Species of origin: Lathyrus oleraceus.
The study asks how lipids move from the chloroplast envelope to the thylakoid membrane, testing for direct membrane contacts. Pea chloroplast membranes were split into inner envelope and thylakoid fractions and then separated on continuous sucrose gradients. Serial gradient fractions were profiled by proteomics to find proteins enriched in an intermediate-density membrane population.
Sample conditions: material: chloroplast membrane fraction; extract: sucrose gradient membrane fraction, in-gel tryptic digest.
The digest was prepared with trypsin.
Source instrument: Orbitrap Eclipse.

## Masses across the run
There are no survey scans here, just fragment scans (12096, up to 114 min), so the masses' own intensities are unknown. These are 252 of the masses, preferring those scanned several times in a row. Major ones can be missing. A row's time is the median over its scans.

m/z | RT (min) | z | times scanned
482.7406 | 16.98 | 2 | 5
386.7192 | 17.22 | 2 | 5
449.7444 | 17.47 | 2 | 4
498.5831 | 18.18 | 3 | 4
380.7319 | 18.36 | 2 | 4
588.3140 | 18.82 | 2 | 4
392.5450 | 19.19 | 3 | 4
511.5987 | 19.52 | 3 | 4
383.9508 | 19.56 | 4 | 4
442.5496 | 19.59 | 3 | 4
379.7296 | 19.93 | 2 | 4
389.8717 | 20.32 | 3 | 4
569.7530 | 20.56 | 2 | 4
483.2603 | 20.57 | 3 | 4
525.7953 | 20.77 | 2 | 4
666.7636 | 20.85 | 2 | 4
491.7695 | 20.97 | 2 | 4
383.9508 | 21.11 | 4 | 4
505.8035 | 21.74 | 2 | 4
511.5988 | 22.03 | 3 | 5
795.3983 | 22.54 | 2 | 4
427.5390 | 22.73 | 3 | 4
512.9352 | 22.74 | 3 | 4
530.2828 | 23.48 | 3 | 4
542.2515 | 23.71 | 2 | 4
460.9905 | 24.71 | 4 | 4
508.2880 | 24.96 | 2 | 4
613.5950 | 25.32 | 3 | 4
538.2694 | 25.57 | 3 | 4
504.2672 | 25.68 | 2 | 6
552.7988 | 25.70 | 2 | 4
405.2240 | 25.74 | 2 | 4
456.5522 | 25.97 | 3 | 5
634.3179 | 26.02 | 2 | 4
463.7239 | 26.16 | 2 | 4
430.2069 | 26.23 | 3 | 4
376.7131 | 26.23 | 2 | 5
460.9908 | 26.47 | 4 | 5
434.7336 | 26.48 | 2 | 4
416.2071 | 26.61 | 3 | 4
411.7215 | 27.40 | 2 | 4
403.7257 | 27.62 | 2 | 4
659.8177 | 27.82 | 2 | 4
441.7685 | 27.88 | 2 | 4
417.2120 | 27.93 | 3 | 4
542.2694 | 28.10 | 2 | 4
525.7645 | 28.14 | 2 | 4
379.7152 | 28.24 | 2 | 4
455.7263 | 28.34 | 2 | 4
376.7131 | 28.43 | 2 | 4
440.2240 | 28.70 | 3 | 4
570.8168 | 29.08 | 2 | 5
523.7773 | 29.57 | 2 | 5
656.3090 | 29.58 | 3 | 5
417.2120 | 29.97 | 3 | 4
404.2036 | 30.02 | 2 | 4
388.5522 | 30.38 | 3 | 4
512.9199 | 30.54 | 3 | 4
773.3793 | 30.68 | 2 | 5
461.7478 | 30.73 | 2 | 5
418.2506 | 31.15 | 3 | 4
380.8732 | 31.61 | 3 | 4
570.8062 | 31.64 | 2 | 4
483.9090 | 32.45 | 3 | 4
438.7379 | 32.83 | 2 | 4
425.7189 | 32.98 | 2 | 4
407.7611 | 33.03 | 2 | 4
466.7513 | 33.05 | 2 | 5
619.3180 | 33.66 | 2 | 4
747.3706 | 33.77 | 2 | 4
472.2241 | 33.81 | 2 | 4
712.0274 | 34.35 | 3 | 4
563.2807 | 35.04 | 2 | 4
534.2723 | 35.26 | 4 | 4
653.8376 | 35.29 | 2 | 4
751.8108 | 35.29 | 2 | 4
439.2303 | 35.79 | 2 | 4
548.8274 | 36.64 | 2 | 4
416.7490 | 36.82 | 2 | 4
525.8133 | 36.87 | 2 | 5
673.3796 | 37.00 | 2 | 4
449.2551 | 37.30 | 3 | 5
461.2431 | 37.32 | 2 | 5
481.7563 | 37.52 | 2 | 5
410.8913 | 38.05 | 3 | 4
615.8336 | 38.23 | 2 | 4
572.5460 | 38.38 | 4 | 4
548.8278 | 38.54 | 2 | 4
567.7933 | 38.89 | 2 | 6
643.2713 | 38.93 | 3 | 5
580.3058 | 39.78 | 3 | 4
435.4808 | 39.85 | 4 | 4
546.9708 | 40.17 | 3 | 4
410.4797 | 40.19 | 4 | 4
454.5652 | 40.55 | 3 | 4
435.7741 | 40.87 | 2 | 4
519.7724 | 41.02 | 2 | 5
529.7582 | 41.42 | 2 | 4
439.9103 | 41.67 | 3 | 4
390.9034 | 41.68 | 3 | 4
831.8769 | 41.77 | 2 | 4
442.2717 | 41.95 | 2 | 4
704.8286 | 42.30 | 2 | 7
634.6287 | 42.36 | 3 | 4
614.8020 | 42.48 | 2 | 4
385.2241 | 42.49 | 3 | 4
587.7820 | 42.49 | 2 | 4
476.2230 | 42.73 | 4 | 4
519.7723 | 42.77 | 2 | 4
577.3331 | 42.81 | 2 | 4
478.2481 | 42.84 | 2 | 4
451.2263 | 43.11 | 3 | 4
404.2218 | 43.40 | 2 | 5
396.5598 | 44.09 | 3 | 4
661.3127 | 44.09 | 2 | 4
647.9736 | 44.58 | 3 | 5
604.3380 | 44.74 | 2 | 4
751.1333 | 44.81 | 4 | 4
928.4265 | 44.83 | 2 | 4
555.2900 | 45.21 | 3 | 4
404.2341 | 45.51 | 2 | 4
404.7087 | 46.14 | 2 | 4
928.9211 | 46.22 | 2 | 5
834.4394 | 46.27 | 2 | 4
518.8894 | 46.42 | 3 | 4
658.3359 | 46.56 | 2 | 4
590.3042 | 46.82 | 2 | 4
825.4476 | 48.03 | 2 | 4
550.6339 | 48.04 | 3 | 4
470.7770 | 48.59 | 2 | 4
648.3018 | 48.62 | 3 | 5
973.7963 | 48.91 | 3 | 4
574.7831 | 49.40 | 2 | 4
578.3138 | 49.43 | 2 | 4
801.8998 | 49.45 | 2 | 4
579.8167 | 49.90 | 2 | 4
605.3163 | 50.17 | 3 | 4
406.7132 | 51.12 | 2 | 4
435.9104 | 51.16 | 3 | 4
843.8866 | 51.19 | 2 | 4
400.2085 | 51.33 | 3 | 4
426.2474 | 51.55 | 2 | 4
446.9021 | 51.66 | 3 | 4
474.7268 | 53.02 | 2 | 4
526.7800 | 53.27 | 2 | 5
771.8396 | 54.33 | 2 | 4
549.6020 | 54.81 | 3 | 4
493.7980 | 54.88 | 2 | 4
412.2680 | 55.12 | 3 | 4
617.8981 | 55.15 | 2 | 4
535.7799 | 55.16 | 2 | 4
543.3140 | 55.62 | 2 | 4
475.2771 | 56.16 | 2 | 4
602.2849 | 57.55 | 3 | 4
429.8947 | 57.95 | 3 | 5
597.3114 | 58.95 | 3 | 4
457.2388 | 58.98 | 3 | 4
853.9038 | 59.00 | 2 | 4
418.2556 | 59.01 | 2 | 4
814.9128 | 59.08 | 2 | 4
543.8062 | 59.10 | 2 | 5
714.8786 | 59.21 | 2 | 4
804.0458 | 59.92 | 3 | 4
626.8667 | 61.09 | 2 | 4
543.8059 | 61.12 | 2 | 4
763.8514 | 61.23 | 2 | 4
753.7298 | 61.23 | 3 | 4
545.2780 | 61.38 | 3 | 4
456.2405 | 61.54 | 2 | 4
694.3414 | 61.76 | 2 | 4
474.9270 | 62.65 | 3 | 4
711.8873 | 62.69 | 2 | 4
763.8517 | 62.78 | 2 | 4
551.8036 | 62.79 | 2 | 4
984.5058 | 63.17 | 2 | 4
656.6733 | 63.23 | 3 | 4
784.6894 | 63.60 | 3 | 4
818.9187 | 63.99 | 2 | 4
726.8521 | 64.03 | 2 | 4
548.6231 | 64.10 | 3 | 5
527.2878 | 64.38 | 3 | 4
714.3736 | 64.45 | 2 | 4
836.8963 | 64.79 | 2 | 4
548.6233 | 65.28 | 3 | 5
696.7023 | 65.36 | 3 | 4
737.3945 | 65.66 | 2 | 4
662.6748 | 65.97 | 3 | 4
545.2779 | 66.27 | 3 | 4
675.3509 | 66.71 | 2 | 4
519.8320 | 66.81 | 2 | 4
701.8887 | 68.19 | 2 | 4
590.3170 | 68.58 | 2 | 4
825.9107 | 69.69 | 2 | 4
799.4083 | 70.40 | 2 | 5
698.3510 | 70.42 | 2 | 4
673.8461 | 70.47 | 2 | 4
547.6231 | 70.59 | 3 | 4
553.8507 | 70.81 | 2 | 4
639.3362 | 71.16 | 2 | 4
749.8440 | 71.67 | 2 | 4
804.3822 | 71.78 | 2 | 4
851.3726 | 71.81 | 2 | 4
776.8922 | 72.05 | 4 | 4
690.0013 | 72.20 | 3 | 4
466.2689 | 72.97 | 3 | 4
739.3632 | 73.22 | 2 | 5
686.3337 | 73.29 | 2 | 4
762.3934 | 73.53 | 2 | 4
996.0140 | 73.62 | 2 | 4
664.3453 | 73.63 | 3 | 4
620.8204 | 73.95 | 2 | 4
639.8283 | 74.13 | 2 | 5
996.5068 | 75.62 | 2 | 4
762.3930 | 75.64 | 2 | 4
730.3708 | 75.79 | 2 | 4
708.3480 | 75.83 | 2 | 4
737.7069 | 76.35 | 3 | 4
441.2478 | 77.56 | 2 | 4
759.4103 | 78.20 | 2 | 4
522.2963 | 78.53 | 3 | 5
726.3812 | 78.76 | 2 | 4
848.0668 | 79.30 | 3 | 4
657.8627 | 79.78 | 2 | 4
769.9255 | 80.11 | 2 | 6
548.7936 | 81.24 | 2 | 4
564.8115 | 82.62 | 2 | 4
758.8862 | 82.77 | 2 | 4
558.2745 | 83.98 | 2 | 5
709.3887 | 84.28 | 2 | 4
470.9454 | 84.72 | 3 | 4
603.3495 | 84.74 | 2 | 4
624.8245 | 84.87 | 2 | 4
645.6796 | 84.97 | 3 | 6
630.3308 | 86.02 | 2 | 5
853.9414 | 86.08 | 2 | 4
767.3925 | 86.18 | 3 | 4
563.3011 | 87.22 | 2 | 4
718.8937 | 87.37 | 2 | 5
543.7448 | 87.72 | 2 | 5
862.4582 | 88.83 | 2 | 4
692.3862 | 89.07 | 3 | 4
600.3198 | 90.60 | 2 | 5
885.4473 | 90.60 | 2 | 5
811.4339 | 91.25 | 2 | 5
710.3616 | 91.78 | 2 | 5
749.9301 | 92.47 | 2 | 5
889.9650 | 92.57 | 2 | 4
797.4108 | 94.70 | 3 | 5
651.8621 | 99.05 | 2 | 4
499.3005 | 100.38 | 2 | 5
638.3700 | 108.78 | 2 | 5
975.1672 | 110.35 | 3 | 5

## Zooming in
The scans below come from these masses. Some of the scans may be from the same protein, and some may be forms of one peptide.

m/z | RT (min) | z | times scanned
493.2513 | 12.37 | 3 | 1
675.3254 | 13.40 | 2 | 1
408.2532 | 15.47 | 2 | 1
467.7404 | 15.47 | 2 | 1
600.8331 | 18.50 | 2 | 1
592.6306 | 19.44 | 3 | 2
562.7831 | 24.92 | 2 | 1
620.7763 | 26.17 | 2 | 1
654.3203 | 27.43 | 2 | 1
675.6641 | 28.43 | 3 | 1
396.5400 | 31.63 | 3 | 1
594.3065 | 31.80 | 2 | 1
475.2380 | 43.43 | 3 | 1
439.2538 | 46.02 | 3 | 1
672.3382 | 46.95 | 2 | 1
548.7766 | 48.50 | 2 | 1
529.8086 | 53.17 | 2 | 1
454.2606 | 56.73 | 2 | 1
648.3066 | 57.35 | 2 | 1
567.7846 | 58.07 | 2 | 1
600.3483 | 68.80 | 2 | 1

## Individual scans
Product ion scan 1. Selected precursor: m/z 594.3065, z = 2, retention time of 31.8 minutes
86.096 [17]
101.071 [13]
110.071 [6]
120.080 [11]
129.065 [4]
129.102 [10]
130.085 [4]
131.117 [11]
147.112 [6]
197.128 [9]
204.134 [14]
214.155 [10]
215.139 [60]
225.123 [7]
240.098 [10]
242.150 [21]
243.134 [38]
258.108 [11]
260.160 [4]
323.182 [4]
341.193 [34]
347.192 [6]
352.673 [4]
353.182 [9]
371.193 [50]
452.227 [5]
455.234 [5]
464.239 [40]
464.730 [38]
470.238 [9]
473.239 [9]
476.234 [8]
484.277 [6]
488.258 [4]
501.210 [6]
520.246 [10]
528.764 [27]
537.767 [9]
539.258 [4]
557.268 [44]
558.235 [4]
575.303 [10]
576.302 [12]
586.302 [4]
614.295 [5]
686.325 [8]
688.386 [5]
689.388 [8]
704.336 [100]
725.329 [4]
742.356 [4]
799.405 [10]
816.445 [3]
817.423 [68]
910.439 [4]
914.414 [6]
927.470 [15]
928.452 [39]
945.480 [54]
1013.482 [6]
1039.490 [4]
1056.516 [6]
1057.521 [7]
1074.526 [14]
Peaks accounted for:
m/z 147.112: y1
m/z 204.134: y2
m/z 341.193: y3
m/z 470.238: y4
m/z 557.268: y5
m/z 704.336: y6
m/z 352.673: y6++
m/z 817.423: y7
m/z 945.480: y8
m/z 473.239: y8++
m/z 1074.526: y9
m/z 537.767: y9++
m/z 243.134: b2
m/z 371.193: b3
m/z 484.277: b4
m/z 129.102: y1-H2O
m/z 130.085: y1-NH3
m/z 323.182: y3-H2O
m/z 452.227: y4-H2O
m/z 539.258: y5-H2O
m/z 686.325: y6-H2O
m/z 799.405: y7-H2O
m/z 927.470: y8-H2O
m/z 928.452: y8-NH3
m/z 464.239: y8-H2O++
m/z 464.730: y8-NH3++
m/z 1056.516: y9-H2O
m/z 528.764: y9-H2O++
m/z 225.123: b2-H2O
m/z 353.182: b3-H2O
m/z 215.139: a2
m/z 214.155: QL-CO internal
m/z 240.098: EQ-H2O internal
m/z 242.150: QL internal
m/z 258.108: EQ internal
m/z 501.210: FSEH internal
m/z 86.096: immonium L/I
m/z 101.071: immonium Q
m/z 110.071: immonium H
m/z 120.080: immonium F
m/z 1057.521: y9-H2O M+1
Candidates:
1. LEQLFSEHGK 99%
Protein: RNA-binding protein cp31b (KIW84_041942, A0A9D4XEC0)

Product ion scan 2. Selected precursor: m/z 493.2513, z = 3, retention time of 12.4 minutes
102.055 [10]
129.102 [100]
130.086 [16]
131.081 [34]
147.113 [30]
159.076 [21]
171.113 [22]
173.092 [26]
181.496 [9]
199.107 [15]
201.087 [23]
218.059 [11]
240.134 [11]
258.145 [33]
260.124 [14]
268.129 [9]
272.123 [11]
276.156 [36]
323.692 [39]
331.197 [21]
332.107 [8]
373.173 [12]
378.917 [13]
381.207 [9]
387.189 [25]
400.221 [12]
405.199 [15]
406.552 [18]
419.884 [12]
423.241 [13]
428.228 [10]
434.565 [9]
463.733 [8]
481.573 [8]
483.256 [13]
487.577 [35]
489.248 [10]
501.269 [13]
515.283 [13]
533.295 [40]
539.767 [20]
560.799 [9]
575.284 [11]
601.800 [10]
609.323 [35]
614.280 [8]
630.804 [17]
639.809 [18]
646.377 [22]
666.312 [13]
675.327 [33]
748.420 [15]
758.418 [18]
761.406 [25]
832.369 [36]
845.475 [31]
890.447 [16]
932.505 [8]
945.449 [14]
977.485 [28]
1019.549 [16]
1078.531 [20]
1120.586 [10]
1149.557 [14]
Peaks accounted for:
m/z 147.113: y1
m/z 276.156: y2
m/z 405.199: y3
m/z 533.295: y4
m/z 646.377: y5
m/z 323.692: y5++
m/z 761.406: y6
m/z 381.207: y6++
m/z 890.447: y7
m/z 977.485: y8
m/z 489.248: y8++
m/z 1078.531: y9
m/z 539.767: y9++
m/z 1149.557: y10
m/z 575.284: y10++
m/z 639.809: y11++
m/z 675.327: y12++
m/z 400.221: b4
m/z 501.269: b5
m/z 832.369: b8
m/z 945.449: b9
m/z 601.800: b11++
m/z 666.312: b12++
m/z 129.102: y1-H2O
m/z 130.086: y1-NH3
m/z 258.145: y2-H2O
m/z 387.189: y3-H2O
m/z 515.283: y4-H2O
m/z 630.804: y11-H2O++
m/z 483.256: b5-H2O
m/z 487.577: p-NH3+++
m/z 173.092: AT internal
m/z 201.087: AE internal
m/z 260.124: ATS internal
m/z 272.123: AEA internal
m/z 332.107: SED internal
m/z 373.173: AEAT internal
m/z 102.055: immonium E
Candidates:
1. KAEATSEDLKEEK 99%
Protein: MAR-binding filament-like protein 1-1 (KIW84_074473, A0A9D4ZZZ5)

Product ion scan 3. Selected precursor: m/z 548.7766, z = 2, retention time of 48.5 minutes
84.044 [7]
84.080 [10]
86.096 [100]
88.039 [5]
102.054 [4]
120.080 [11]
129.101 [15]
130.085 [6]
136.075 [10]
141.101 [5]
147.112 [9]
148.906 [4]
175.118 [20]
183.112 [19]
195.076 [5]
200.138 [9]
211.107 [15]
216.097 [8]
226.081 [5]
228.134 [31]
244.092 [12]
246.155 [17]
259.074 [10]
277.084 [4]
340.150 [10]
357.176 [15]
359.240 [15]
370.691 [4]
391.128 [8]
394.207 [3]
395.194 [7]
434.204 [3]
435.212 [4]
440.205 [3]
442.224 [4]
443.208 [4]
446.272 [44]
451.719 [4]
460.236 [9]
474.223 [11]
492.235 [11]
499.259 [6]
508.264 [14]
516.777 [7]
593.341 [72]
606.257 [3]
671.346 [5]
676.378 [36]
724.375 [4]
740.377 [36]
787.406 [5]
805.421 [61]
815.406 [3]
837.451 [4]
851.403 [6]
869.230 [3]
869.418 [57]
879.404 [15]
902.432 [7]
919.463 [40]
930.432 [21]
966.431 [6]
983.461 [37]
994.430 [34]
Peaks accounted for:
m/z 175.118: y1
m/z 246.155: y2
m/z 359.240: y3
m/z 446.272: y4
m/z 593.341: y5
m/z 740.377: y6
m/z 370.691: y6++
m/z 869.418: y7
m/z 435.212: y7++
m/z 983.461: y8
m/z 492.235: y8++
m/z 228.134: b2
m/z 357.176: b3
m/z 851.403: b7
m/z 676.378: y6-CH4SO
m/z 805.421: y7-CH4SO
m/z 919.463: y8-CH4SO
m/z 966.431: y8-NH3
m/z 460.236: y8-CH4SO++
m/z 211.107: b2-NH3
m/z 340.150: b3-NH3
m/z 200.138: a2
m/z 516.777: p-CH4SO++
m/z 216.097: NE-CO internal
m/z 226.081: NE-H2O internal
m/z 244.092: NE internal
m/z 259.074: EM[Oxidation]-H2O internal
m/z 277.084: EM[Oxidation] internal
m/z 391.128: NEM[Oxidation] internal
m/z 84.044: immonium E-H2O
m/z 86.096: immonium L/I
m/z 102.054: immonium E
m/z 120.080: immonium F
Candidates:
1. INEM[Oxidation]FSLAR 99%
Protein: ATP-dependent zinc metalloprotease FTSH 12 (KIW84_044279, A0A9D4XHG0)

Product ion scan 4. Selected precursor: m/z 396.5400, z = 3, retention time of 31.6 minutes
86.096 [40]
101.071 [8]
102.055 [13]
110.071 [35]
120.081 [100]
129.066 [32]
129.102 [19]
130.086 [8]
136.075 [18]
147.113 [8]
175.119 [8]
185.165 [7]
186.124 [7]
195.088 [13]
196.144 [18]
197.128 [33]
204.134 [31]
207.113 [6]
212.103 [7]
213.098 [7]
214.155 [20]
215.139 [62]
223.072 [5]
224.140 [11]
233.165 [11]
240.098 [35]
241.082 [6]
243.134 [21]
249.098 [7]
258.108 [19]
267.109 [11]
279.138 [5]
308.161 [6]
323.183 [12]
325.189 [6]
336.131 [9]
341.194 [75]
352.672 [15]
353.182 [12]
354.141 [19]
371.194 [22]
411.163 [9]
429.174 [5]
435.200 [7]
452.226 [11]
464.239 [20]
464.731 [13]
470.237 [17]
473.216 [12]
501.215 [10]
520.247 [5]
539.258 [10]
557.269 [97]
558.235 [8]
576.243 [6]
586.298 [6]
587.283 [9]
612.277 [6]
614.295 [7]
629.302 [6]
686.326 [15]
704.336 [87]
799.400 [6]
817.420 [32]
Same neutral mass as scan 1, in a different charge state and at about the same time. The peaks in common include that scan's y1, y2, y3, y4, y5, y6, y6++ and y7.
Peaks accounted for:
m/z 147.113: y1
m/z 204.134: y2
m/z 341.194: y3
m/z 470.237: y4
m/z 557.269: y5
m/z 279.138: y5++
m/z 704.336: y6
m/z 352.672: y6++
m/z 817.420: y7
m/z 243.134: b2
m/z 371.194: b3
m/z 129.102: y1-H2O
m/z 130.086: y1-NH3
m/z 186.124: y2-H2O
m/z 323.183: y3-H2O
m/z 452.226: y4-H2O
m/z 539.258: y5-H2O
m/z 686.326: y6-H2O
m/z 464.239: y8-H2O++
m/z 464.731: y8-NH3++
m/z 353.182: b3-H2O
m/z 215.139: a2
m/z 195.088: HG internal
m/z 240.098: EQ-H2O internal
m/z 249.098: EH-H2O internal
m/z 258.108: EQ internal
m/z 267.109: EH internal
m/z 336.131: SEH-H2O internal
m/z 354.141: SEH internal
m/z 411.163: SEHG internal
m/z 86.096: immonium L/I
m/z 101.071: immonium Q
m/z 102.055: immonium E
m/z 110.071: immonium H
m/z 120.081: immonium F
Candidates:
1. LEQLFSEHGK 99%
Protein: RNA-binding protein cp31b (KIW84_041942, A0A9D4XEC0)

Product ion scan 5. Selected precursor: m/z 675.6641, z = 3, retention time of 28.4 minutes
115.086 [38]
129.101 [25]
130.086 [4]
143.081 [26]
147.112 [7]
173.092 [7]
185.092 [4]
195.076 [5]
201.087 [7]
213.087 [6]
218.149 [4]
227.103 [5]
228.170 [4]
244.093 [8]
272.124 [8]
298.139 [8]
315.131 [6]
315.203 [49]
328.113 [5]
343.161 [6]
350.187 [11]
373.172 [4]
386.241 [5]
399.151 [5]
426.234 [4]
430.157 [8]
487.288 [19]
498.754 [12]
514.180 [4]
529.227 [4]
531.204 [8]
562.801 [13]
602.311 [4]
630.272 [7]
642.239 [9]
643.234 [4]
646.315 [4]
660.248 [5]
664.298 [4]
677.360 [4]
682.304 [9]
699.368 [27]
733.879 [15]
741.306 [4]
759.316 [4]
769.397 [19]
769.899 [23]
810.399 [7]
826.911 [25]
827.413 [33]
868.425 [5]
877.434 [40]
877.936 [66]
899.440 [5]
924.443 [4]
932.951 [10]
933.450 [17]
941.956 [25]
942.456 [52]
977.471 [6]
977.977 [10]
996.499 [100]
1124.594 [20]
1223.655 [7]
Peaks accounted for:
m/z 147.112: y1
m/z 218.149: y2
m/z 315.203: y3
m/z 386.241: y4
m/z 487.288: y5
m/z 602.311: y6
m/z 699.368: y7
m/z 350.187: y7++
m/z 899.440: y9
m/z 996.499: y10
m/z 498.754: y10++
m/z 1124.594: y11
m/z 562.801: y11++
m/z 1223.655: y12
m/z 733.879: y14++
m/z 769.397: y15++
m/z 826.911: y16++
m/z 877.434: y17++
m/z 941.956: y18++
m/z 977.471: y19++
m/z 143.081: b2
m/z 272.124: b3
m/z 373.172: b4
m/z 129.101: y1-H2O
m/z 130.086: y1-NH3
m/z 868.425: y17-H2O++
m/z 932.951: y18-H2O++
m/z 933.450: y18-NH3++
m/z 115.086: a2
m/z 173.092: TA internal
m/z 185.092: PD-CO internal
m/z 201.087: AE internal
m/z 213.087: PD internal
m/z 227.103: PE internal
m/z 228.170: VK internal
m/z 244.093: NE internal
m/z 298.139: PEA internal
m/z 315.131: ANE internal
m/z 343.161: NEV internal
m/z 426.234: KPEA internal
m/z 430.157: DANE internal
m/z 769.899: y15++ M+1
m/z 827.413: y16++ M+1
m/z 877.936: y17++ M+1
m/z 942.456: y18++ M+1
m/z 977.977: y19++ M+1
Candidates:
1. AAETDANEVKPEAPDTAPAK 99%
Protein: Chlorophyll synthase, chloroplastic (KIW84_034137, A0A9D5B443)

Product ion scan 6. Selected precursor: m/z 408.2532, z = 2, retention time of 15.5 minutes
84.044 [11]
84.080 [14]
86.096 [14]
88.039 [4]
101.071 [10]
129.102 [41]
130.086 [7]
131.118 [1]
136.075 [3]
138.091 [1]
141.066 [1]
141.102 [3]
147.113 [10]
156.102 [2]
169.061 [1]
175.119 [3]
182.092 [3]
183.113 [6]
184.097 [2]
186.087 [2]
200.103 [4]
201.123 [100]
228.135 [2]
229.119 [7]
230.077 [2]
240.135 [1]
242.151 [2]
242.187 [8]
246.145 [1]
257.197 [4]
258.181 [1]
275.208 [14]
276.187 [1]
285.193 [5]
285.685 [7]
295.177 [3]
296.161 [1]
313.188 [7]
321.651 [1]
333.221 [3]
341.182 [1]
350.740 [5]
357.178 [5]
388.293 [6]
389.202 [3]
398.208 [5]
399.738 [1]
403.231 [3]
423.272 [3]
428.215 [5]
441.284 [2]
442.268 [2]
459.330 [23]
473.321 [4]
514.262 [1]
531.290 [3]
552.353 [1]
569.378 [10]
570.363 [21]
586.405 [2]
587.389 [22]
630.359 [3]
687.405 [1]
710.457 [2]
Peaks accounted for:
m/z 147.113: y1
m/z 275.208: y2
m/z 388.293: y3
m/z 459.330: y4
m/z 587.389: y5
m/z 350.740: y6++
m/z 229.119: b2
m/z 357.178: b3
m/z 428.215: b4
m/z 129.102: y1-H2O
m/z 130.086: y1-NH3
m/z 257.197: y2-H2O
m/z 258.181: y2-NH3
m/z 570.363: y5-NH3
m/z 285.685: y5-NH3++
m/z 88.039: a1
m/z 201.123: a2
m/z 399.738: p-NH3++
m/z 200.103: QA internal
m/z 242.151: LQ internal
m/z 242.187: LK internal
m/z 313.188: LQA internal
m/z 441.284: QALK internal
m/z 84.044: immonium Q-NH3
m/z 84.080: immonium K-NH3
m/z 86.096: immonium L/I
m/z 101.071: immonium Q
Candidates:
1. DLQALKK 99%
Protein: MAR-binding filament-like protein 1-1 (KIW84_074473, A0A9D4ZZZ5)

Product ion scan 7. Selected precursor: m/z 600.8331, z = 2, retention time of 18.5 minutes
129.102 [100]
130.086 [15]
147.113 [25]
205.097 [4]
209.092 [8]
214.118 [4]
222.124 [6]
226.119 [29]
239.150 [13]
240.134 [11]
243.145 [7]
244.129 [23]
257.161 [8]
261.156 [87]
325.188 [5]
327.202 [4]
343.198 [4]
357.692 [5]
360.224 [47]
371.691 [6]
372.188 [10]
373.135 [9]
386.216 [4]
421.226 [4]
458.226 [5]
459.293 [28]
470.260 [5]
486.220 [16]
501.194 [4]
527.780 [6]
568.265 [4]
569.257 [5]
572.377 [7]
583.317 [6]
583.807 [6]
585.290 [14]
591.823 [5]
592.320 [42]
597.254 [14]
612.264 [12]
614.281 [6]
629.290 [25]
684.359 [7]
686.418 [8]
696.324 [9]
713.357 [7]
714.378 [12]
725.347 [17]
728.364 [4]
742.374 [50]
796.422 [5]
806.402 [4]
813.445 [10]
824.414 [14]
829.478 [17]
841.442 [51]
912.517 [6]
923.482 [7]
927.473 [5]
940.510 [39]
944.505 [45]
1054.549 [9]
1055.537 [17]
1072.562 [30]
Peaks accounted for:
m/z 147.113: y1
m/z 261.156: y2
m/z 829.478: y7
m/z 1072.562: y9
m/z 372.188: b3
m/z 940.510: b8
m/z 1054.549: b9
m/z 527.780: b9++
m/z 129.102: y1-H2O
m/z 130.086: y1-NH3
m/z 243.145: y2-H2O
m/z 244.129: y2-NH3
m/z 1055.537: y9-NH3
m/z 240.134: b2-H2O
m/z 923.482: b8-NH3
m/z 912.517: a8
m/z 591.823: p-H2O++
m/z 592.320: p-NH3++
Candidates:
1. KENIDININK 90%
Protein: SHSP domain-containing protein (KIW84_065183, A0A9D5A9S8)

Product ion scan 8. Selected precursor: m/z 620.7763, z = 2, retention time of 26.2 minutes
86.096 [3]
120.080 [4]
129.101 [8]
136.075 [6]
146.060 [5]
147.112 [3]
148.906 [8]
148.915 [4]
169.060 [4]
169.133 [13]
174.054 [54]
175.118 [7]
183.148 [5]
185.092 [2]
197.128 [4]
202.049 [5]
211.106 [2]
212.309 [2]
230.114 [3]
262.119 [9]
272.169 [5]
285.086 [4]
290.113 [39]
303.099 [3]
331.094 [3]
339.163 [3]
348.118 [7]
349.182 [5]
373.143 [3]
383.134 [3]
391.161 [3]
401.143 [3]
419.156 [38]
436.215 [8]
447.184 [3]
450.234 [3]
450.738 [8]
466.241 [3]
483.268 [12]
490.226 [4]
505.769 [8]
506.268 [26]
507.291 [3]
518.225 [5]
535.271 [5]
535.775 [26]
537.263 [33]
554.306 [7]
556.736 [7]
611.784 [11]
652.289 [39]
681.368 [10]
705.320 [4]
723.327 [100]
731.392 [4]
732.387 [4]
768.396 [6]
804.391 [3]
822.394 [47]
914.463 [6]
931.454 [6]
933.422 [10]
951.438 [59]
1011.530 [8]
Peaks accounted for:
m/z 175.118: y1
m/z 723.327: y5
m/z 822.394: y6
m/z 951.438: y7
m/z 290.113: b3
m/z 419.156: b4
m/z 518.225: b5
m/z 933.422: y7-H2O
m/z 401.143: b4-H2O
m/z 262.119: a3
m/z 391.161: a4
m/z 86.096: immonium L/I
Candidates:
1. MGTEVM[Oxidation]LC[Carbamidomethyl]QR 75%
Protein: Uncharacterized protein (KIW84_045401, A0A9D4XNQ9), if the peptide is right

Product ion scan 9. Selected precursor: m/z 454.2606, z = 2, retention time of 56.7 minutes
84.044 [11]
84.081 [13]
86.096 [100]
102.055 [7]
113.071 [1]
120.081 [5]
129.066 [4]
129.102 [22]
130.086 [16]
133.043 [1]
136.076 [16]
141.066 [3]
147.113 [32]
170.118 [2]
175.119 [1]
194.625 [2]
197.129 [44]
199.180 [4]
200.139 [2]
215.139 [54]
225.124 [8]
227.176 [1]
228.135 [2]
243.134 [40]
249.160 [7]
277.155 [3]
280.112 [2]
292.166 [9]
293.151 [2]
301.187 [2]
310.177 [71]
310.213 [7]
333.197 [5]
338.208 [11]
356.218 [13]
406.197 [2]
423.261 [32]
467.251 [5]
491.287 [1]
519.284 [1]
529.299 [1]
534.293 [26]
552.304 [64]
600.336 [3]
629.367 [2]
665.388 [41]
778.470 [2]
Peaks accounted for:
m/z 147.113: y1
m/z 310.177: y2
m/z 423.261: y3
m/z 552.304: y4
m/z 665.388: y5
m/z 333.197: y5++
m/z 778.470: y6
m/z 243.134: b2
m/z 356.218: b3
m/z 129.102: y1-H2O
m/z 130.086: y1-NH3
m/z 292.166: y2-H2O
m/z 293.151: y2-NH3
m/z 534.293: y4-H2O
m/z 225.124: b2-H2O
m/z 338.208: b3-H2O
m/z 467.251: b4-H2O
m/z 102.055: a1
m/z 215.139: a2
m/z 199.180: LI-CO internal
m/z 227.176: LI internal
m/z 249.160: IY-CO internal
m/z 277.155: IY internal
m/z 406.197: EIY internal
m/z 519.284: IEIY internal
m/z 84.044: immonium E-H2O
m/z 84.081: immonium K-NH3
m/z 86.096: immonium L/I
m/z 136.076: immonium Y
Candidates:
1. ELIEIYK 99%
Protein: MAR-binding filament-like protein 1-1 (KIW84_074473, A0A9D4ZZZ5)

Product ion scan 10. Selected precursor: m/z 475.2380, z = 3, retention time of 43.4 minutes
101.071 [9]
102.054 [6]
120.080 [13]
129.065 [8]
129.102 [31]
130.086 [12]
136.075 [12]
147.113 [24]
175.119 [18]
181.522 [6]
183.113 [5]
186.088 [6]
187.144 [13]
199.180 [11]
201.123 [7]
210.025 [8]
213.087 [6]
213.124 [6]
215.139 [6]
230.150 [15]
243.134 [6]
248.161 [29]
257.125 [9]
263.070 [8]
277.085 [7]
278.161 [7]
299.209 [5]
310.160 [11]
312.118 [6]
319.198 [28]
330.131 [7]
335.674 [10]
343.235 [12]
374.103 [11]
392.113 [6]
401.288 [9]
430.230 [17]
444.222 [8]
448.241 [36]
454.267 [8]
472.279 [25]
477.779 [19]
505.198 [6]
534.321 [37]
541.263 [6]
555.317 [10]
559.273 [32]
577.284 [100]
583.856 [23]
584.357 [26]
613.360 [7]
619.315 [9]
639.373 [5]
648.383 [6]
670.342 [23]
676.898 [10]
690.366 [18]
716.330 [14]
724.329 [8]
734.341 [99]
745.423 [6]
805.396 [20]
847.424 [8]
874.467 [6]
Peaks accounted for:
m/z 147.113: y1
m/z 248.161: y2
m/z 319.198: y3
m/z 448.241: y4
m/z 577.284: y5
m/z 690.366: y6
m/z 805.396: y7
m/z 230.150: b2
m/z 343.235: b3
m/z 472.279: b4
m/z 619.315: b5
m/z 310.160: b5++
m/z 734.341: b6
m/z 847.424: b7
m/z 129.102: y1-H2O
m/z 130.086: y1-NH3
m/z 430.230: y4-H2O
m/z 559.273: y5-H2O
m/z 213.124: b2-NH3
m/z 454.267: b4-H2O
m/z 555.317: b5-CH4SO
m/z 670.342: b6-CH4SO
m/z 716.330: b6-H2O
m/z 187.144: TI-CO internal
m/z 215.139: TI internal
m/z 243.134: IE internal
m/z 263.070: M[Oxidation]D internal
m/z 277.085: EM[Oxidation] internal
m/z 312.118: EEA-H2O internal
m/z 330.131: EEA internal
m/z 374.103: EM[Oxidation]D-H2O internal
m/z 392.113: EM[Oxidation]D internal
m/z 505.198: IEM[Oxidation]D internal
m/z 102.054: immonium E
Candidates:
1. KTIEM[Oxidation]DLEEATK 99%
Protein: MAR-binding filament-like protein 1-1 (KIW84_074473, A0A9D4ZZZ5)

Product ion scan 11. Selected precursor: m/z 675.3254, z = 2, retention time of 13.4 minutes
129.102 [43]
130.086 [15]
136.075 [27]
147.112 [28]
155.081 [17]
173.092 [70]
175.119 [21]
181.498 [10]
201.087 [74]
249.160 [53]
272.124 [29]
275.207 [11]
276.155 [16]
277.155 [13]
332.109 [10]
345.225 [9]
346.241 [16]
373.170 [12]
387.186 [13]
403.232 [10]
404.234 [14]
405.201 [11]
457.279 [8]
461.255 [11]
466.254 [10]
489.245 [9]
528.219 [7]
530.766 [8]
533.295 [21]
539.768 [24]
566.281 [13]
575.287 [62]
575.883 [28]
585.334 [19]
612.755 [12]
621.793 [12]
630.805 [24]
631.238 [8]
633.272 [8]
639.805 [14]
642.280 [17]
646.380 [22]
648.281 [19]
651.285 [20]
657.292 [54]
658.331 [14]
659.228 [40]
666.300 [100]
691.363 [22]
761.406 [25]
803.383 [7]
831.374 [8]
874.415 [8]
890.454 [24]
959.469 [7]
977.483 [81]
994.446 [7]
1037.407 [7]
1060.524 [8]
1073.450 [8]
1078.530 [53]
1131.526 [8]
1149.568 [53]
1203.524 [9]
Against scan 2, this peptide measures about 128.10 Da lighter. Recurring here: that scan's y7, y8, y8++, y9, y9++, y10, y10++ and y11++. Shifted by that mass: scan 2's b4 to 272.124 (b3 here), b5 to 373.170 (b4 here).
Peaks accounted for:
m/z 147.112: y1
m/z 276.155: y2
m/z 405.201: y3
m/z 533.295: y4
m/z 646.380: y5
m/z 761.406: y6
m/z 890.454: y7
m/z 977.483: y8
m/z 489.245: y8++
m/z 1078.530: y9
m/z 539.768: y9++
m/z 1149.568: y10
m/z 575.287: y10++
m/z 639.805: y11++
m/z 201.087: b2
m/z 272.124: b3
m/z 373.170: b4
m/z 1203.524: b11
m/z 129.102: y1-H2O
m/z 130.086: y1-NH3
m/z 387.186: y3-H2O
m/z 959.469: y8-H2O
m/z 1060.524: y9-H2O
m/z 530.766: y9-H2O++
m/z 566.281: y10-H2O++
m/z 630.805: y11-H2O++
m/z 173.092: a2
m/z 332.109: SED internal
Candidates:
1. AEATSEDLKEEK 99%
Protein: MAR-binding filament-like protein 1-1 (KIW84_074473, A0A9D4ZZZ5)

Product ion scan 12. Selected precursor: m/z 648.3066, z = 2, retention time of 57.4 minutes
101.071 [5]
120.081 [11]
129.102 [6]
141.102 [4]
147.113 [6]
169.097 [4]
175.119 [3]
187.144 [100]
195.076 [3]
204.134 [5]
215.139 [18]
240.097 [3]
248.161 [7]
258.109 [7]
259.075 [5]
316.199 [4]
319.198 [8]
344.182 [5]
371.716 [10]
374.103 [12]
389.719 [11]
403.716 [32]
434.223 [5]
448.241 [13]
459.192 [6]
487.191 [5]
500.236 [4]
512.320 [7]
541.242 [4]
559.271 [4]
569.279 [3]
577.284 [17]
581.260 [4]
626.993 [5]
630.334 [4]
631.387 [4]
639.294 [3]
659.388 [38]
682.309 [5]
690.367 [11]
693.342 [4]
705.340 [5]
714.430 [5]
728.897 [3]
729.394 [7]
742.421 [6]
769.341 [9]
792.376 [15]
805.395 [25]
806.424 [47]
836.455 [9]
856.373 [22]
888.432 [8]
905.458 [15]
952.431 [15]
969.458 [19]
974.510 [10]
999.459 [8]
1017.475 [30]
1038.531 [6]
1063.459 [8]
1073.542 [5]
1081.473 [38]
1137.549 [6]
Against scan 10, the neutral mass is about 128.09 Da lighter. Recurring here: scan 10's y1, y2, y3, y4, y5, y6 and y7. Shifted by that mass: that scan's b3 to 215.139 (b2 here), b4 to 344.182 (b3 here).
Peaks accounted for:
m/z 147.113: y1
m/z 248.161: y2
m/z 319.198: y3
m/z 448.241: y4
m/z 577.284: y5
m/z 690.367: y6
m/z 805.395: y7
m/z 952.431: y8
m/z 1081.473: y9
m/z 541.242: y9++
m/z 215.139: b2
m/z 344.182: b3
m/z 129.102: y1-H2O
m/z 559.271: y5-H2O
m/z 888.432: y8-CH4SO
m/z 1017.475: y9-CH4SO
m/z 1063.459: y9-H2O
m/z 187.144: a2
m/z 639.294: p-H2O++
Candidates:
1. TIEM[Oxidation]DLEEATK 99%
Protein: MAR-binding filament-like protein 1-1 (KIW84_074473, A0A9D4ZZZ5)
Another precursor seems to contribute: IREIFM[Oxidation]PALSSTM[Oxidation]TEGK (3+), giving y2 204.134, y4 434.223, b4 512.320, y5 581.260, b5 659.388, y6 682.309, y7 769.341, b6 806.424, y8 856.373, y9 969.458, b8 974.510, y11 1137.549

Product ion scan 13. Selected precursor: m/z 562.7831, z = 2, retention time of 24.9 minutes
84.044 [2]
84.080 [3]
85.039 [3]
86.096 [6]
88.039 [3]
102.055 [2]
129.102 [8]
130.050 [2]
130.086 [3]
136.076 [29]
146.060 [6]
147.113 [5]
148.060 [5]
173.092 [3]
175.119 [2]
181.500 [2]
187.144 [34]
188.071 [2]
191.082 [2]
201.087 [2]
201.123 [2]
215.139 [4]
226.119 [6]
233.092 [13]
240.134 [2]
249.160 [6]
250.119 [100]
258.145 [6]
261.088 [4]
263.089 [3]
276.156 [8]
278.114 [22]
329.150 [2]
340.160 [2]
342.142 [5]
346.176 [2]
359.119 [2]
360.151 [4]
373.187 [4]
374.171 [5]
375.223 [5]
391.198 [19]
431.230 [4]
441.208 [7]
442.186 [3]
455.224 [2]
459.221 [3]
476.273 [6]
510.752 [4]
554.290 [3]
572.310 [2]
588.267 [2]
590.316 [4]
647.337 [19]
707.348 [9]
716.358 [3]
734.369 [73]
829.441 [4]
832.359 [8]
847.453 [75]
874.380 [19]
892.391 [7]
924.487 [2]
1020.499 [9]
Peaks accounted for:
m/z 147.113: y1
m/z 276.156: y2
m/z 375.223: y3
m/z 476.273: y4
m/z 590.316: y5
m/z 647.337: y6
m/z 734.369: y7
m/z 847.453: y8
m/z 278.114: b2
m/z 391.198: b3
m/z 129.102: y1-H2O
m/z 130.086: y1-NH3
m/z 258.145: y2-H2O
m/z 572.310: y5-H2O
m/z 716.358: y7-H2O
m/z 829.441: y8-H2O
m/z 261.088: b2-NH3
m/z 373.187: b3-H2O
m/z 374.171: b3-NH3
m/z 250.119: a2
m/z 201.123: LS internal
m/z 360.151: SGNT internal
m/z 84.044: immonium E-H2O
m/z 84.080: immonium K-NH3
m/z 86.096: immonium L/I
m/z 102.055: immonium E
m/z 136.076: immonium Y
Candidates:
1. NYLSGNTVEK 99%
Protein: Translation elongation factor P/YeiP central domain-containing protein (KIW84_033927, A0A9D4Y1D4)

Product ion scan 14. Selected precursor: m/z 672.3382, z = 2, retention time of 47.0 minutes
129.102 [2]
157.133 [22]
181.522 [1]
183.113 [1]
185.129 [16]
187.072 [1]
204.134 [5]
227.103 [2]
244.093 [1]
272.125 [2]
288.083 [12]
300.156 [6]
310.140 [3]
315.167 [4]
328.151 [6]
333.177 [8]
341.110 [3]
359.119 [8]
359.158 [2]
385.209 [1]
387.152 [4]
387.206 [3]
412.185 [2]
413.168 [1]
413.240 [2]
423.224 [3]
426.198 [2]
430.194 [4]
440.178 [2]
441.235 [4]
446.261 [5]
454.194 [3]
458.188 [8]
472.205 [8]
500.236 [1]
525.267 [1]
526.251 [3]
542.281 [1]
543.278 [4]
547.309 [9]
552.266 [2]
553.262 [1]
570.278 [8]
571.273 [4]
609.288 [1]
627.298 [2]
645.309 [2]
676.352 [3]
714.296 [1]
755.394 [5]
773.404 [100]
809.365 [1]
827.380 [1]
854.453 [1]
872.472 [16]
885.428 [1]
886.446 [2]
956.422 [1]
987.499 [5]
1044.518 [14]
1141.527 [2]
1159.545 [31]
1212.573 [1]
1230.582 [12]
Peaks accounted for: none
Candidates: no reliable match

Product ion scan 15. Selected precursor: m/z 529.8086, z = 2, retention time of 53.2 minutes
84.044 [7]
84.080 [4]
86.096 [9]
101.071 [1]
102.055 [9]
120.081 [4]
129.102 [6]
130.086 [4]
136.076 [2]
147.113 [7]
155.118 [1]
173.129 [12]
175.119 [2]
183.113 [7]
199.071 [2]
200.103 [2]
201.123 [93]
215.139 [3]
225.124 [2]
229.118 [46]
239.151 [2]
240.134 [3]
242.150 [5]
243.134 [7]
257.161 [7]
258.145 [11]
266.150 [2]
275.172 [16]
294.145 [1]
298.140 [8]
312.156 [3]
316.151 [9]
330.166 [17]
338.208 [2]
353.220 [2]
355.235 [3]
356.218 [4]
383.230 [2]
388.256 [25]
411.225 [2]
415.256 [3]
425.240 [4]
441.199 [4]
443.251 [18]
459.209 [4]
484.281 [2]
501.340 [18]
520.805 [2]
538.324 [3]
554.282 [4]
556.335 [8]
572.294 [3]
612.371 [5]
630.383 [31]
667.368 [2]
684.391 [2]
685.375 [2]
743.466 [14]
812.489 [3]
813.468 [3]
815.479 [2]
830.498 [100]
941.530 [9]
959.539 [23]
Peaks accounted for:
m/z 147.113: y1
m/z 275.172: y2
m/z 388.256: y3
m/z 501.340: y4
m/z 630.383: y5
m/z 743.466: y6
m/z 830.498: y7
m/z 959.539: y8
m/z 229.118: b2
m/z 316.151: b3
m/z 129.102: y1-H2O
m/z 130.086: y1-NH3
m/z 257.161: y2-H2O
m/z 258.145: y2-NH3
m/z 612.371: y5-H2O
m/z 812.489: y7-H2O
m/z 813.468: y7-NH3
m/z 941.530: y8-H2O
m/z 298.140: b3-H2O
m/z 411.225: b4-H2O
m/z 201.123: a2
m/z 520.805: p-H2O++
m/z 215.139: IE-CO internal
m/z 225.124: IE-H2O internal
m/z 242.150: LQ internal
m/z 243.134: IE internal
m/z 312.156: ESI-H2O internal
m/z 330.166: ESI internal
m/z 338.208: IEI-H2O internal
m/z 355.235: ILQ internal
m/z 356.218: IEI internal
m/z 443.251: SIEI internal
m/z 459.209: ESIE internal
m/z 84.044: immonium E-H2O
m/z 84.080: immonium K-NH3
m/z 86.096: immonium L/I
m/z 101.071: immonium Q
m/z 102.055: immonium E
Candidates:
1. VESIEILQK 99%
Protein: MAR-binding filament-like protein 1-1 (KIW84_074473, A0A9D4ZZZ5)

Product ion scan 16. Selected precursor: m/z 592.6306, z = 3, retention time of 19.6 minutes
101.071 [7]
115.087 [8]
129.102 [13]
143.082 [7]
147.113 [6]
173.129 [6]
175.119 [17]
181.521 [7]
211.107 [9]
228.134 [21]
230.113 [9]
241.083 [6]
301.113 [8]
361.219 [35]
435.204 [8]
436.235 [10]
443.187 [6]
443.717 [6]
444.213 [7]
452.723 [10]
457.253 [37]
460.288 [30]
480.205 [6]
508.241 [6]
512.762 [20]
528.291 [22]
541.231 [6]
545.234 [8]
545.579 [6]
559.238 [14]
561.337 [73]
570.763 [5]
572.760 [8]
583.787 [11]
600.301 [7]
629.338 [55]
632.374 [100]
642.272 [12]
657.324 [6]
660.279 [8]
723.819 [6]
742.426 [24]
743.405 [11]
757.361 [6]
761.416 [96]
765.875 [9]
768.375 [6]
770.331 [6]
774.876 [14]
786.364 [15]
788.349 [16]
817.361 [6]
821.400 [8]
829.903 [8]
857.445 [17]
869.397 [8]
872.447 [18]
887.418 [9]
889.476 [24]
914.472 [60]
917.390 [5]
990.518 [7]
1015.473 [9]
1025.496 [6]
Peaks accounted for:
m/z 175.119: y1
m/z 361.219: y3
m/z 460.288: y4
m/z 561.337: y5
m/z 632.374: y6
m/z 761.416: y7
m/z 889.476: y8
m/z 990.518: y9
m/z 774.876: y14++
m/z 228.134: b2
m/z 600.301: b5
m/z 657.324: b6
m/z 786.364: b7
m/z 887.418: b8
m/z 444.213: b8++
m/z 1015.473: b9
m/z 508.241: b9++
m/z 572.760: b10++
m/z 743.405: y7-H2O
m/z 872.447: y8-NH3
m/z 436.235: y8-H2O++
m/z 765.875: y14-H2O++
m/z 829.903: y15-H2O++
m/z 211.107: b2-NH3
m/z 869.397: b8-H2O
m/z 435.204: b8-H2O++
m/z 230.113: TQ internal
m/z 101.071: immonium Q
Candidates:
1. VQKDEGETQEATVSVR 99%
Protein: MAR-binding filament-like protein 1-1 (KIW84_074473, A0A9D4ZZZ5)

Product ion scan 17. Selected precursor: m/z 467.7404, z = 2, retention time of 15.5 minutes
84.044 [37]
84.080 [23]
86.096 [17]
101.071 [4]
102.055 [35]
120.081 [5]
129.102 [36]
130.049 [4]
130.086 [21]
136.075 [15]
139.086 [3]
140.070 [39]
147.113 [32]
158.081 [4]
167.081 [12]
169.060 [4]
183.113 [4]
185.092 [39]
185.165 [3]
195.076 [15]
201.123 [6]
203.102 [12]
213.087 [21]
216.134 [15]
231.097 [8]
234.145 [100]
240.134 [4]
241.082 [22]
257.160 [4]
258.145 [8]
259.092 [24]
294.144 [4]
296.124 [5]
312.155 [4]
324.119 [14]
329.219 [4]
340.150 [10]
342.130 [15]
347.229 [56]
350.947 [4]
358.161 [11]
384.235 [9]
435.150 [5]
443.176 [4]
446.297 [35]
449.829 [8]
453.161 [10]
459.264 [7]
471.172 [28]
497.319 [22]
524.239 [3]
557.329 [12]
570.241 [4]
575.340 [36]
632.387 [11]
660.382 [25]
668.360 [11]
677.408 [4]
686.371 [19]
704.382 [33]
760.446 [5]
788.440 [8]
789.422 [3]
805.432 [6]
Peaks accounted for:
m/z 147.113: y1
m/z 234.145: y2
m/z 347.229: y3
m/z 446.297: y4
m/z 575.340: y5
m/z 704.382: y6
m/z 805.432: y7
m/z 231.097: b2
m/z 129.102: y1-H2O
m/z 130.086: y1-NH3
m/z 216.134: y2-H2O
m/z 329.219: y3-H2O
m/z 557.329: y5-H2O
m/z 686.371: y6-H2O
m/z 213.087: b2-H2O
m/z 342.130: b3-H2O
m/z 471.172: b4-H2O
m/z 570.241: b5-H2O
m/z 102.055: a1
m/z 203.102: a2
m/z 183.113: IS-H2O internal
m/z 201.123: IS internal
m/z 241.082: EE-H2O internal
m/z 259.092: EE internal
m/z 340.150: EEV-H2O internal
m/z 358.161: EEV internal
m/z 84.044: immonium E-H2O
m/z 84.080: immonium K-NH3
m/z 86.096: immonium L/I
Candidates:
1. ETEEVISK 99%
Protein: Photosystem II repair protein PSB27-H1, chloroplastic (KIW84_070972, A0A9D4VHL1)
Another precursor seems to contribute: RNILYQK (2+), giving b3 384.235, b4 497.319, b5 660.382, b6 788.440

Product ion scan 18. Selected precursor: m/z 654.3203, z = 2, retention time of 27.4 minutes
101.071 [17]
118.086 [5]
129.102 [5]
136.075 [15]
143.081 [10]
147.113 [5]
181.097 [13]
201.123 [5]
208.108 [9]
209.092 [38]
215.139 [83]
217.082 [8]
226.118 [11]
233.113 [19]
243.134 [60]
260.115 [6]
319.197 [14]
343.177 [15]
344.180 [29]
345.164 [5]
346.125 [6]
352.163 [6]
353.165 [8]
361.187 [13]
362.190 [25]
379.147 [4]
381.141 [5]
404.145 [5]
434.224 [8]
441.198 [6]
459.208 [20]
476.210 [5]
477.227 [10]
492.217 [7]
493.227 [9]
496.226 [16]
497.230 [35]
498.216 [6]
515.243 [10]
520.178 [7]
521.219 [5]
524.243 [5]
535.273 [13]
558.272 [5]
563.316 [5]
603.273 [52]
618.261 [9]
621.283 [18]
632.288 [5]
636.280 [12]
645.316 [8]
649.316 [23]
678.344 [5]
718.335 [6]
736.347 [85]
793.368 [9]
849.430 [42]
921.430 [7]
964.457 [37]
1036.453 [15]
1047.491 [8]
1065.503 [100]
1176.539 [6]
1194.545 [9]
Peaks accounted for:
m/z 147.113: y1
m/z 319.197: y3
m/z 434.224: y4
m/z 535.273: y5
m/z 649.316: y6
m/z 736.347: y7
m/z 849.430: y8
m/z 964.457: y9
m/z 1065.503: y10
m/z 1194.545: y11
m/z 243.134: b2
m/z 344.180: b3
m/z 459.208: b4
m/z 129.102: y1-H2O
m/z 201.123: y2-NH3
m/z 632.288: y6-NH3
m/z 718.335: y7-H2O
m/z 1047.491: y10-H2O
m/z 1176.539: y11-H2O
m/z 441.198: b4-H2O
m/z 215.139: a2
m/z 645.316: p-H2O++
m/z 217.082: TD internal
m/z 346.125: ETD internal
Candidates:
1. LETDLSNTDTAK 99%
Protein: MAR-binding filament-like protein 1-1 (KIW84_074473, A0A9D4ZZZ5)

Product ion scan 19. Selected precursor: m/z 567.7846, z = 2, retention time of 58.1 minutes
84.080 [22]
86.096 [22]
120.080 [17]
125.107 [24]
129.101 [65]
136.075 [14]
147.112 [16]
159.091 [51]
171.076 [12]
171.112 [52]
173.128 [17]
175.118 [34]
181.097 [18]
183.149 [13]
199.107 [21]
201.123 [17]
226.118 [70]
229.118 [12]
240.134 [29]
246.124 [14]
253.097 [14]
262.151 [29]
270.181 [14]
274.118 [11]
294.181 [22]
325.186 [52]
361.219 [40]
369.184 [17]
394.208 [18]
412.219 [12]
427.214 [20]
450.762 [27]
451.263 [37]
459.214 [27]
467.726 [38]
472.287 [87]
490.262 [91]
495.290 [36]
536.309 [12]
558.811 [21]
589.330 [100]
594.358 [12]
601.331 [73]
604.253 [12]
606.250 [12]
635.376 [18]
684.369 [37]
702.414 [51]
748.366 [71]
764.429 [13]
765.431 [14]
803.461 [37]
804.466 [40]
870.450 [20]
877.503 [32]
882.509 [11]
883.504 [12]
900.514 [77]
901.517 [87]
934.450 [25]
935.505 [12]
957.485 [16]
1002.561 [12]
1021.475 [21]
Peaks accounted for:
m/z 175.118: y1
m/z 262.151: y2
m/z 472.287: y4
m/z 601.331: y5
m/z 748.366: y6
m/z 934.450: y7
m/z 467.726: y7++
m/z 1021.475: y8
m/z 201.123: b2
m/z 684.369: y6-CH4SO
m/z 870.450: y7-CH4SO
m/z 459.214: y7-NH3++
m/z 957.485: y8-CH4SO
m/z 173.128: a2
m/z 86.096: immonium L/I
m/z 159.091: immonium W
Candidates:
1. LSWM[Oxidation]EPISR 99%
Protein: Probable sodium/metabolite cotransporter BASS4, chloroplastic (KIW84_062931, A0A9D4W844)

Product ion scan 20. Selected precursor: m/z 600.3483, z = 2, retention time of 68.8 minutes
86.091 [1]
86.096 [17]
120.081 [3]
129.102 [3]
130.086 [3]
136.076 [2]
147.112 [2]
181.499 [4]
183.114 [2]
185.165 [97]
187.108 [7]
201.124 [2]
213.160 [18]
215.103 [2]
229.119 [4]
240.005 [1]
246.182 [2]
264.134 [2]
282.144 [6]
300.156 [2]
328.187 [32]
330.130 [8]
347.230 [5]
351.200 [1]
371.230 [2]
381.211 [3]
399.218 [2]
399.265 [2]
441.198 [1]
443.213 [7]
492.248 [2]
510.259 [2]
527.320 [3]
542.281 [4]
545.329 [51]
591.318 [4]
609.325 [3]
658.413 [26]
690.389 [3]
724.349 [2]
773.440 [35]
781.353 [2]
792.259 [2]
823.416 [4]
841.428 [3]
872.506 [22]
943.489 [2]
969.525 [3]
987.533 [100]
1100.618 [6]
Peaks accounted for:
m/z 147.112: y1
m/z 246.182: y2
m/z 347.230: y3
m/z 545.329: y5
m/z 658.413: y6
m/z 773.440: y7
m/z 872.506: y8
m/z 987.533: y9
m/z 1100.618: y10
m/z 213.160: b2
m/z 328.187: b3
m/z 542.281: b5
m/z 129.102: y1-H2O
m/z 130.086: y1-NH3
m/z 527.320: y5-H2O
m/z 969.525: y9-H2O
m/z 185.165: a2
m/z 183.114: TV-H2O internal
m/z 187.108: DV-CO internal
m/z 201.124: TV internal
m/z 215.103: DV internal
m/z 229.119: ID internal
m/z 282.144: PTT-H2O internal
m/z 300.156: PTT internal
m/z 330.130: DVD internal
m/z 443.213: IDVD internal
m/z 86.096: immonium L/I
Candidates:
1. VIDVDLPTTVK 99%
Protein: Translation elongation factor P/YeiP central domain-containing protein (KIW84_033927, A0A9D4Y1D4)

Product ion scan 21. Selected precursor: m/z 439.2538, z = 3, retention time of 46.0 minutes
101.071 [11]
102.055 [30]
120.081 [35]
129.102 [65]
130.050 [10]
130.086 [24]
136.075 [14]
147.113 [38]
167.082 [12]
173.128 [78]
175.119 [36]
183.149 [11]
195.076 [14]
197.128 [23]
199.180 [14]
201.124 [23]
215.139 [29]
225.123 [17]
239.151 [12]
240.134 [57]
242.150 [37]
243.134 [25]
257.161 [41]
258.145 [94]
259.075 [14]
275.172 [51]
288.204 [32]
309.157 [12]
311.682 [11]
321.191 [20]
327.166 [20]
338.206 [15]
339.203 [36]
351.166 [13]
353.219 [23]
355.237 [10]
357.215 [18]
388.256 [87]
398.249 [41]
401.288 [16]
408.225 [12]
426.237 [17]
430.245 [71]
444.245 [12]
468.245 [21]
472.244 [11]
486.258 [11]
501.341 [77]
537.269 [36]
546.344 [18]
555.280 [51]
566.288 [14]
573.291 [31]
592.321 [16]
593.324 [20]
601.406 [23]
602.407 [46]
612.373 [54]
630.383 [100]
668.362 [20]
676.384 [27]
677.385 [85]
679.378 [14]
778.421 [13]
Against scan 15, this peptide measures about 257.14 Da heavier. Recurring here: that scan's y1, y2, y3, y4 and y5. Shifted by that mass: scan 15's b2 to 486.258 (b4 here), b3 to 573.291 (b5 here).
Peaks accounted for:
m/z 147.113: y1
m/z 275.172: y2
m/z 388.256: y3
m/z 501.341: y4
m/z 630.383: y5
m/z 258.145: b2
m/z 357.215: b3
m/z 486.258: b4
m/z 573.291: b5
m/z 129.102: y1-H2O
m/z 130.086: y1-NH3
m/z 257.161: y2-H2O
m/z 612.373: y5-H2O
m/z 240.134: b2-H2O
m/z 339.203: b3-H2O
m/z 468.245: b4-H2O
m/z 555.280: b5-H2O
m/z 668.362: b6-H2O
m/z 102.055: a1
m/z 173.128: SI-CO internal
m/z 201.124: SI internal
m/z 215.139: IE-CO internal
m/z 225.123: IE-H2O internal
m/z 242.150: LQ internal
m/z 243.134: IE internal
m/z 355.237: ILQ internal
m/z 444.245: KVES internal
m/z 101.071: immonium Q
Candidates:
1. EKVESIEILQK 99%
Protein: MAR-binding filament-like protein 1-1 (KIW84_074473, A0A9D4ZZZ5)

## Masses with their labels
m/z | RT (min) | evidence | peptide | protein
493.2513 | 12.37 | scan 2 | KAEATSEDLKEEK | MAR-binding filament-like protein 1-1 (A0A9D4ZZZ5)
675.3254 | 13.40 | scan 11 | AEATSEDLKEEK | MAR-binding filament-like protein 1-1 (A0A9D4ZZZ5)
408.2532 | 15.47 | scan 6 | DLQALKK | MAR-binding filament-like protein 1-1 (A0A9D4ZZZ5)
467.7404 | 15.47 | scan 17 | ETEEVISK | Photosystem II repair protein PSB27-H1, chloroplastic (A0A9D4VHL1)
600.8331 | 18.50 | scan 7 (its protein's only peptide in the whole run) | KENIDININK | SHSP domain-containing protein (A0A9D5A9S8) (rests on one peptide)
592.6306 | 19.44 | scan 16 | VQKDEGETQEATVSVR | MAR-binding filament-like protein 1-1 (A0A9D4ZZZ5)
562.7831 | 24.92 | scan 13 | NYLSGNTVEK | Translation elongation factor P/YeiP central domain-containing protein (A0A9D4Y1D4)
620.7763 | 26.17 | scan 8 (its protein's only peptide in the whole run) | MGTEVM[Oxidation]LC[Carbamidomethyl]QR (uncertain) | Uncharacterized protein (A0A9D4XNQ9), if the peptide is right (rests on one peptide)
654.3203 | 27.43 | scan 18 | LETDLSNTDTAK | MAR-binding filament-like protein 1-1 (A0A9D4ZZZ5)
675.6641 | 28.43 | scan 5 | AAETDANEVKPEAPDTAPAK | Chlorophyll synthase, chloroplastic (A0A9D5B443)
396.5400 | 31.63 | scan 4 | LEQLFSEHGK | RNA-binding protein cp31b (A0A9D4XEC0)
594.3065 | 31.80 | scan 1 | LEQLFSEHGK | RNA-binding protein cp31b (A0A9D4XEC0)
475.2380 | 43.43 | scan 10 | KTIEM[Oxidation]DLEEATK | MAR-binding filament-like protein 1-1 (A0A9D4ZZZ5)
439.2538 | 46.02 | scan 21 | EKVESIEILQK | MAR-binding filament-like protein 1-1 (A0A9D4ZZZ5)
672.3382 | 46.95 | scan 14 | no label | -
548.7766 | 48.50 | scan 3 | INEM[Oxidation]FSLAR | ATP-dependent zinc metalloprotease FTSH 12 (A0A9D4XHG0)
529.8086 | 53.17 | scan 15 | VESIEILQK | MAR-binding filament-like protein 1-1 (A0A9D4ZZZ5)
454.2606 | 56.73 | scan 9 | ELIEIYK | MAR-binding filament-like protein 1-1 (A0A9D4ZZZ5)
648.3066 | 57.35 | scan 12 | TIEM[Oxidation]DLEEATK | MAR-binding filament-like protein 1-1 (A0A9D4ZZZ5)
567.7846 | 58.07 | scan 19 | LSWM[Oxidation]EPISR | Probable sodium/metabolite cotransporter BASS4, chloroplastic (A0A9D4W844)
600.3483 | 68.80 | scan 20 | VIDVDLPTTVK | Translation elongation factor P/YeiP central domain-containing protein (A0A9D4Y1D4)

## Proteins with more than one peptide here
- Scans 2, 6, 9, 10, 11, 12, 15, 16, 18 and 21: 10 peptides of MAR-binding filament-like protein 1-1 (KIW84_074473, A0A9D4ZZZ5). These scans cover residues 335-346, 355-365, 640-659, 668-674, 684-695 and 803-818 of its 829 residues.
- Scans 13 and 20: 2 peptides of Translation elongation factor P/YeiP central domain-containing protein (KIW84_033927, A0A9D4Y1D4). These scans cover residues 92-101 and 169-179 of its 214 residues.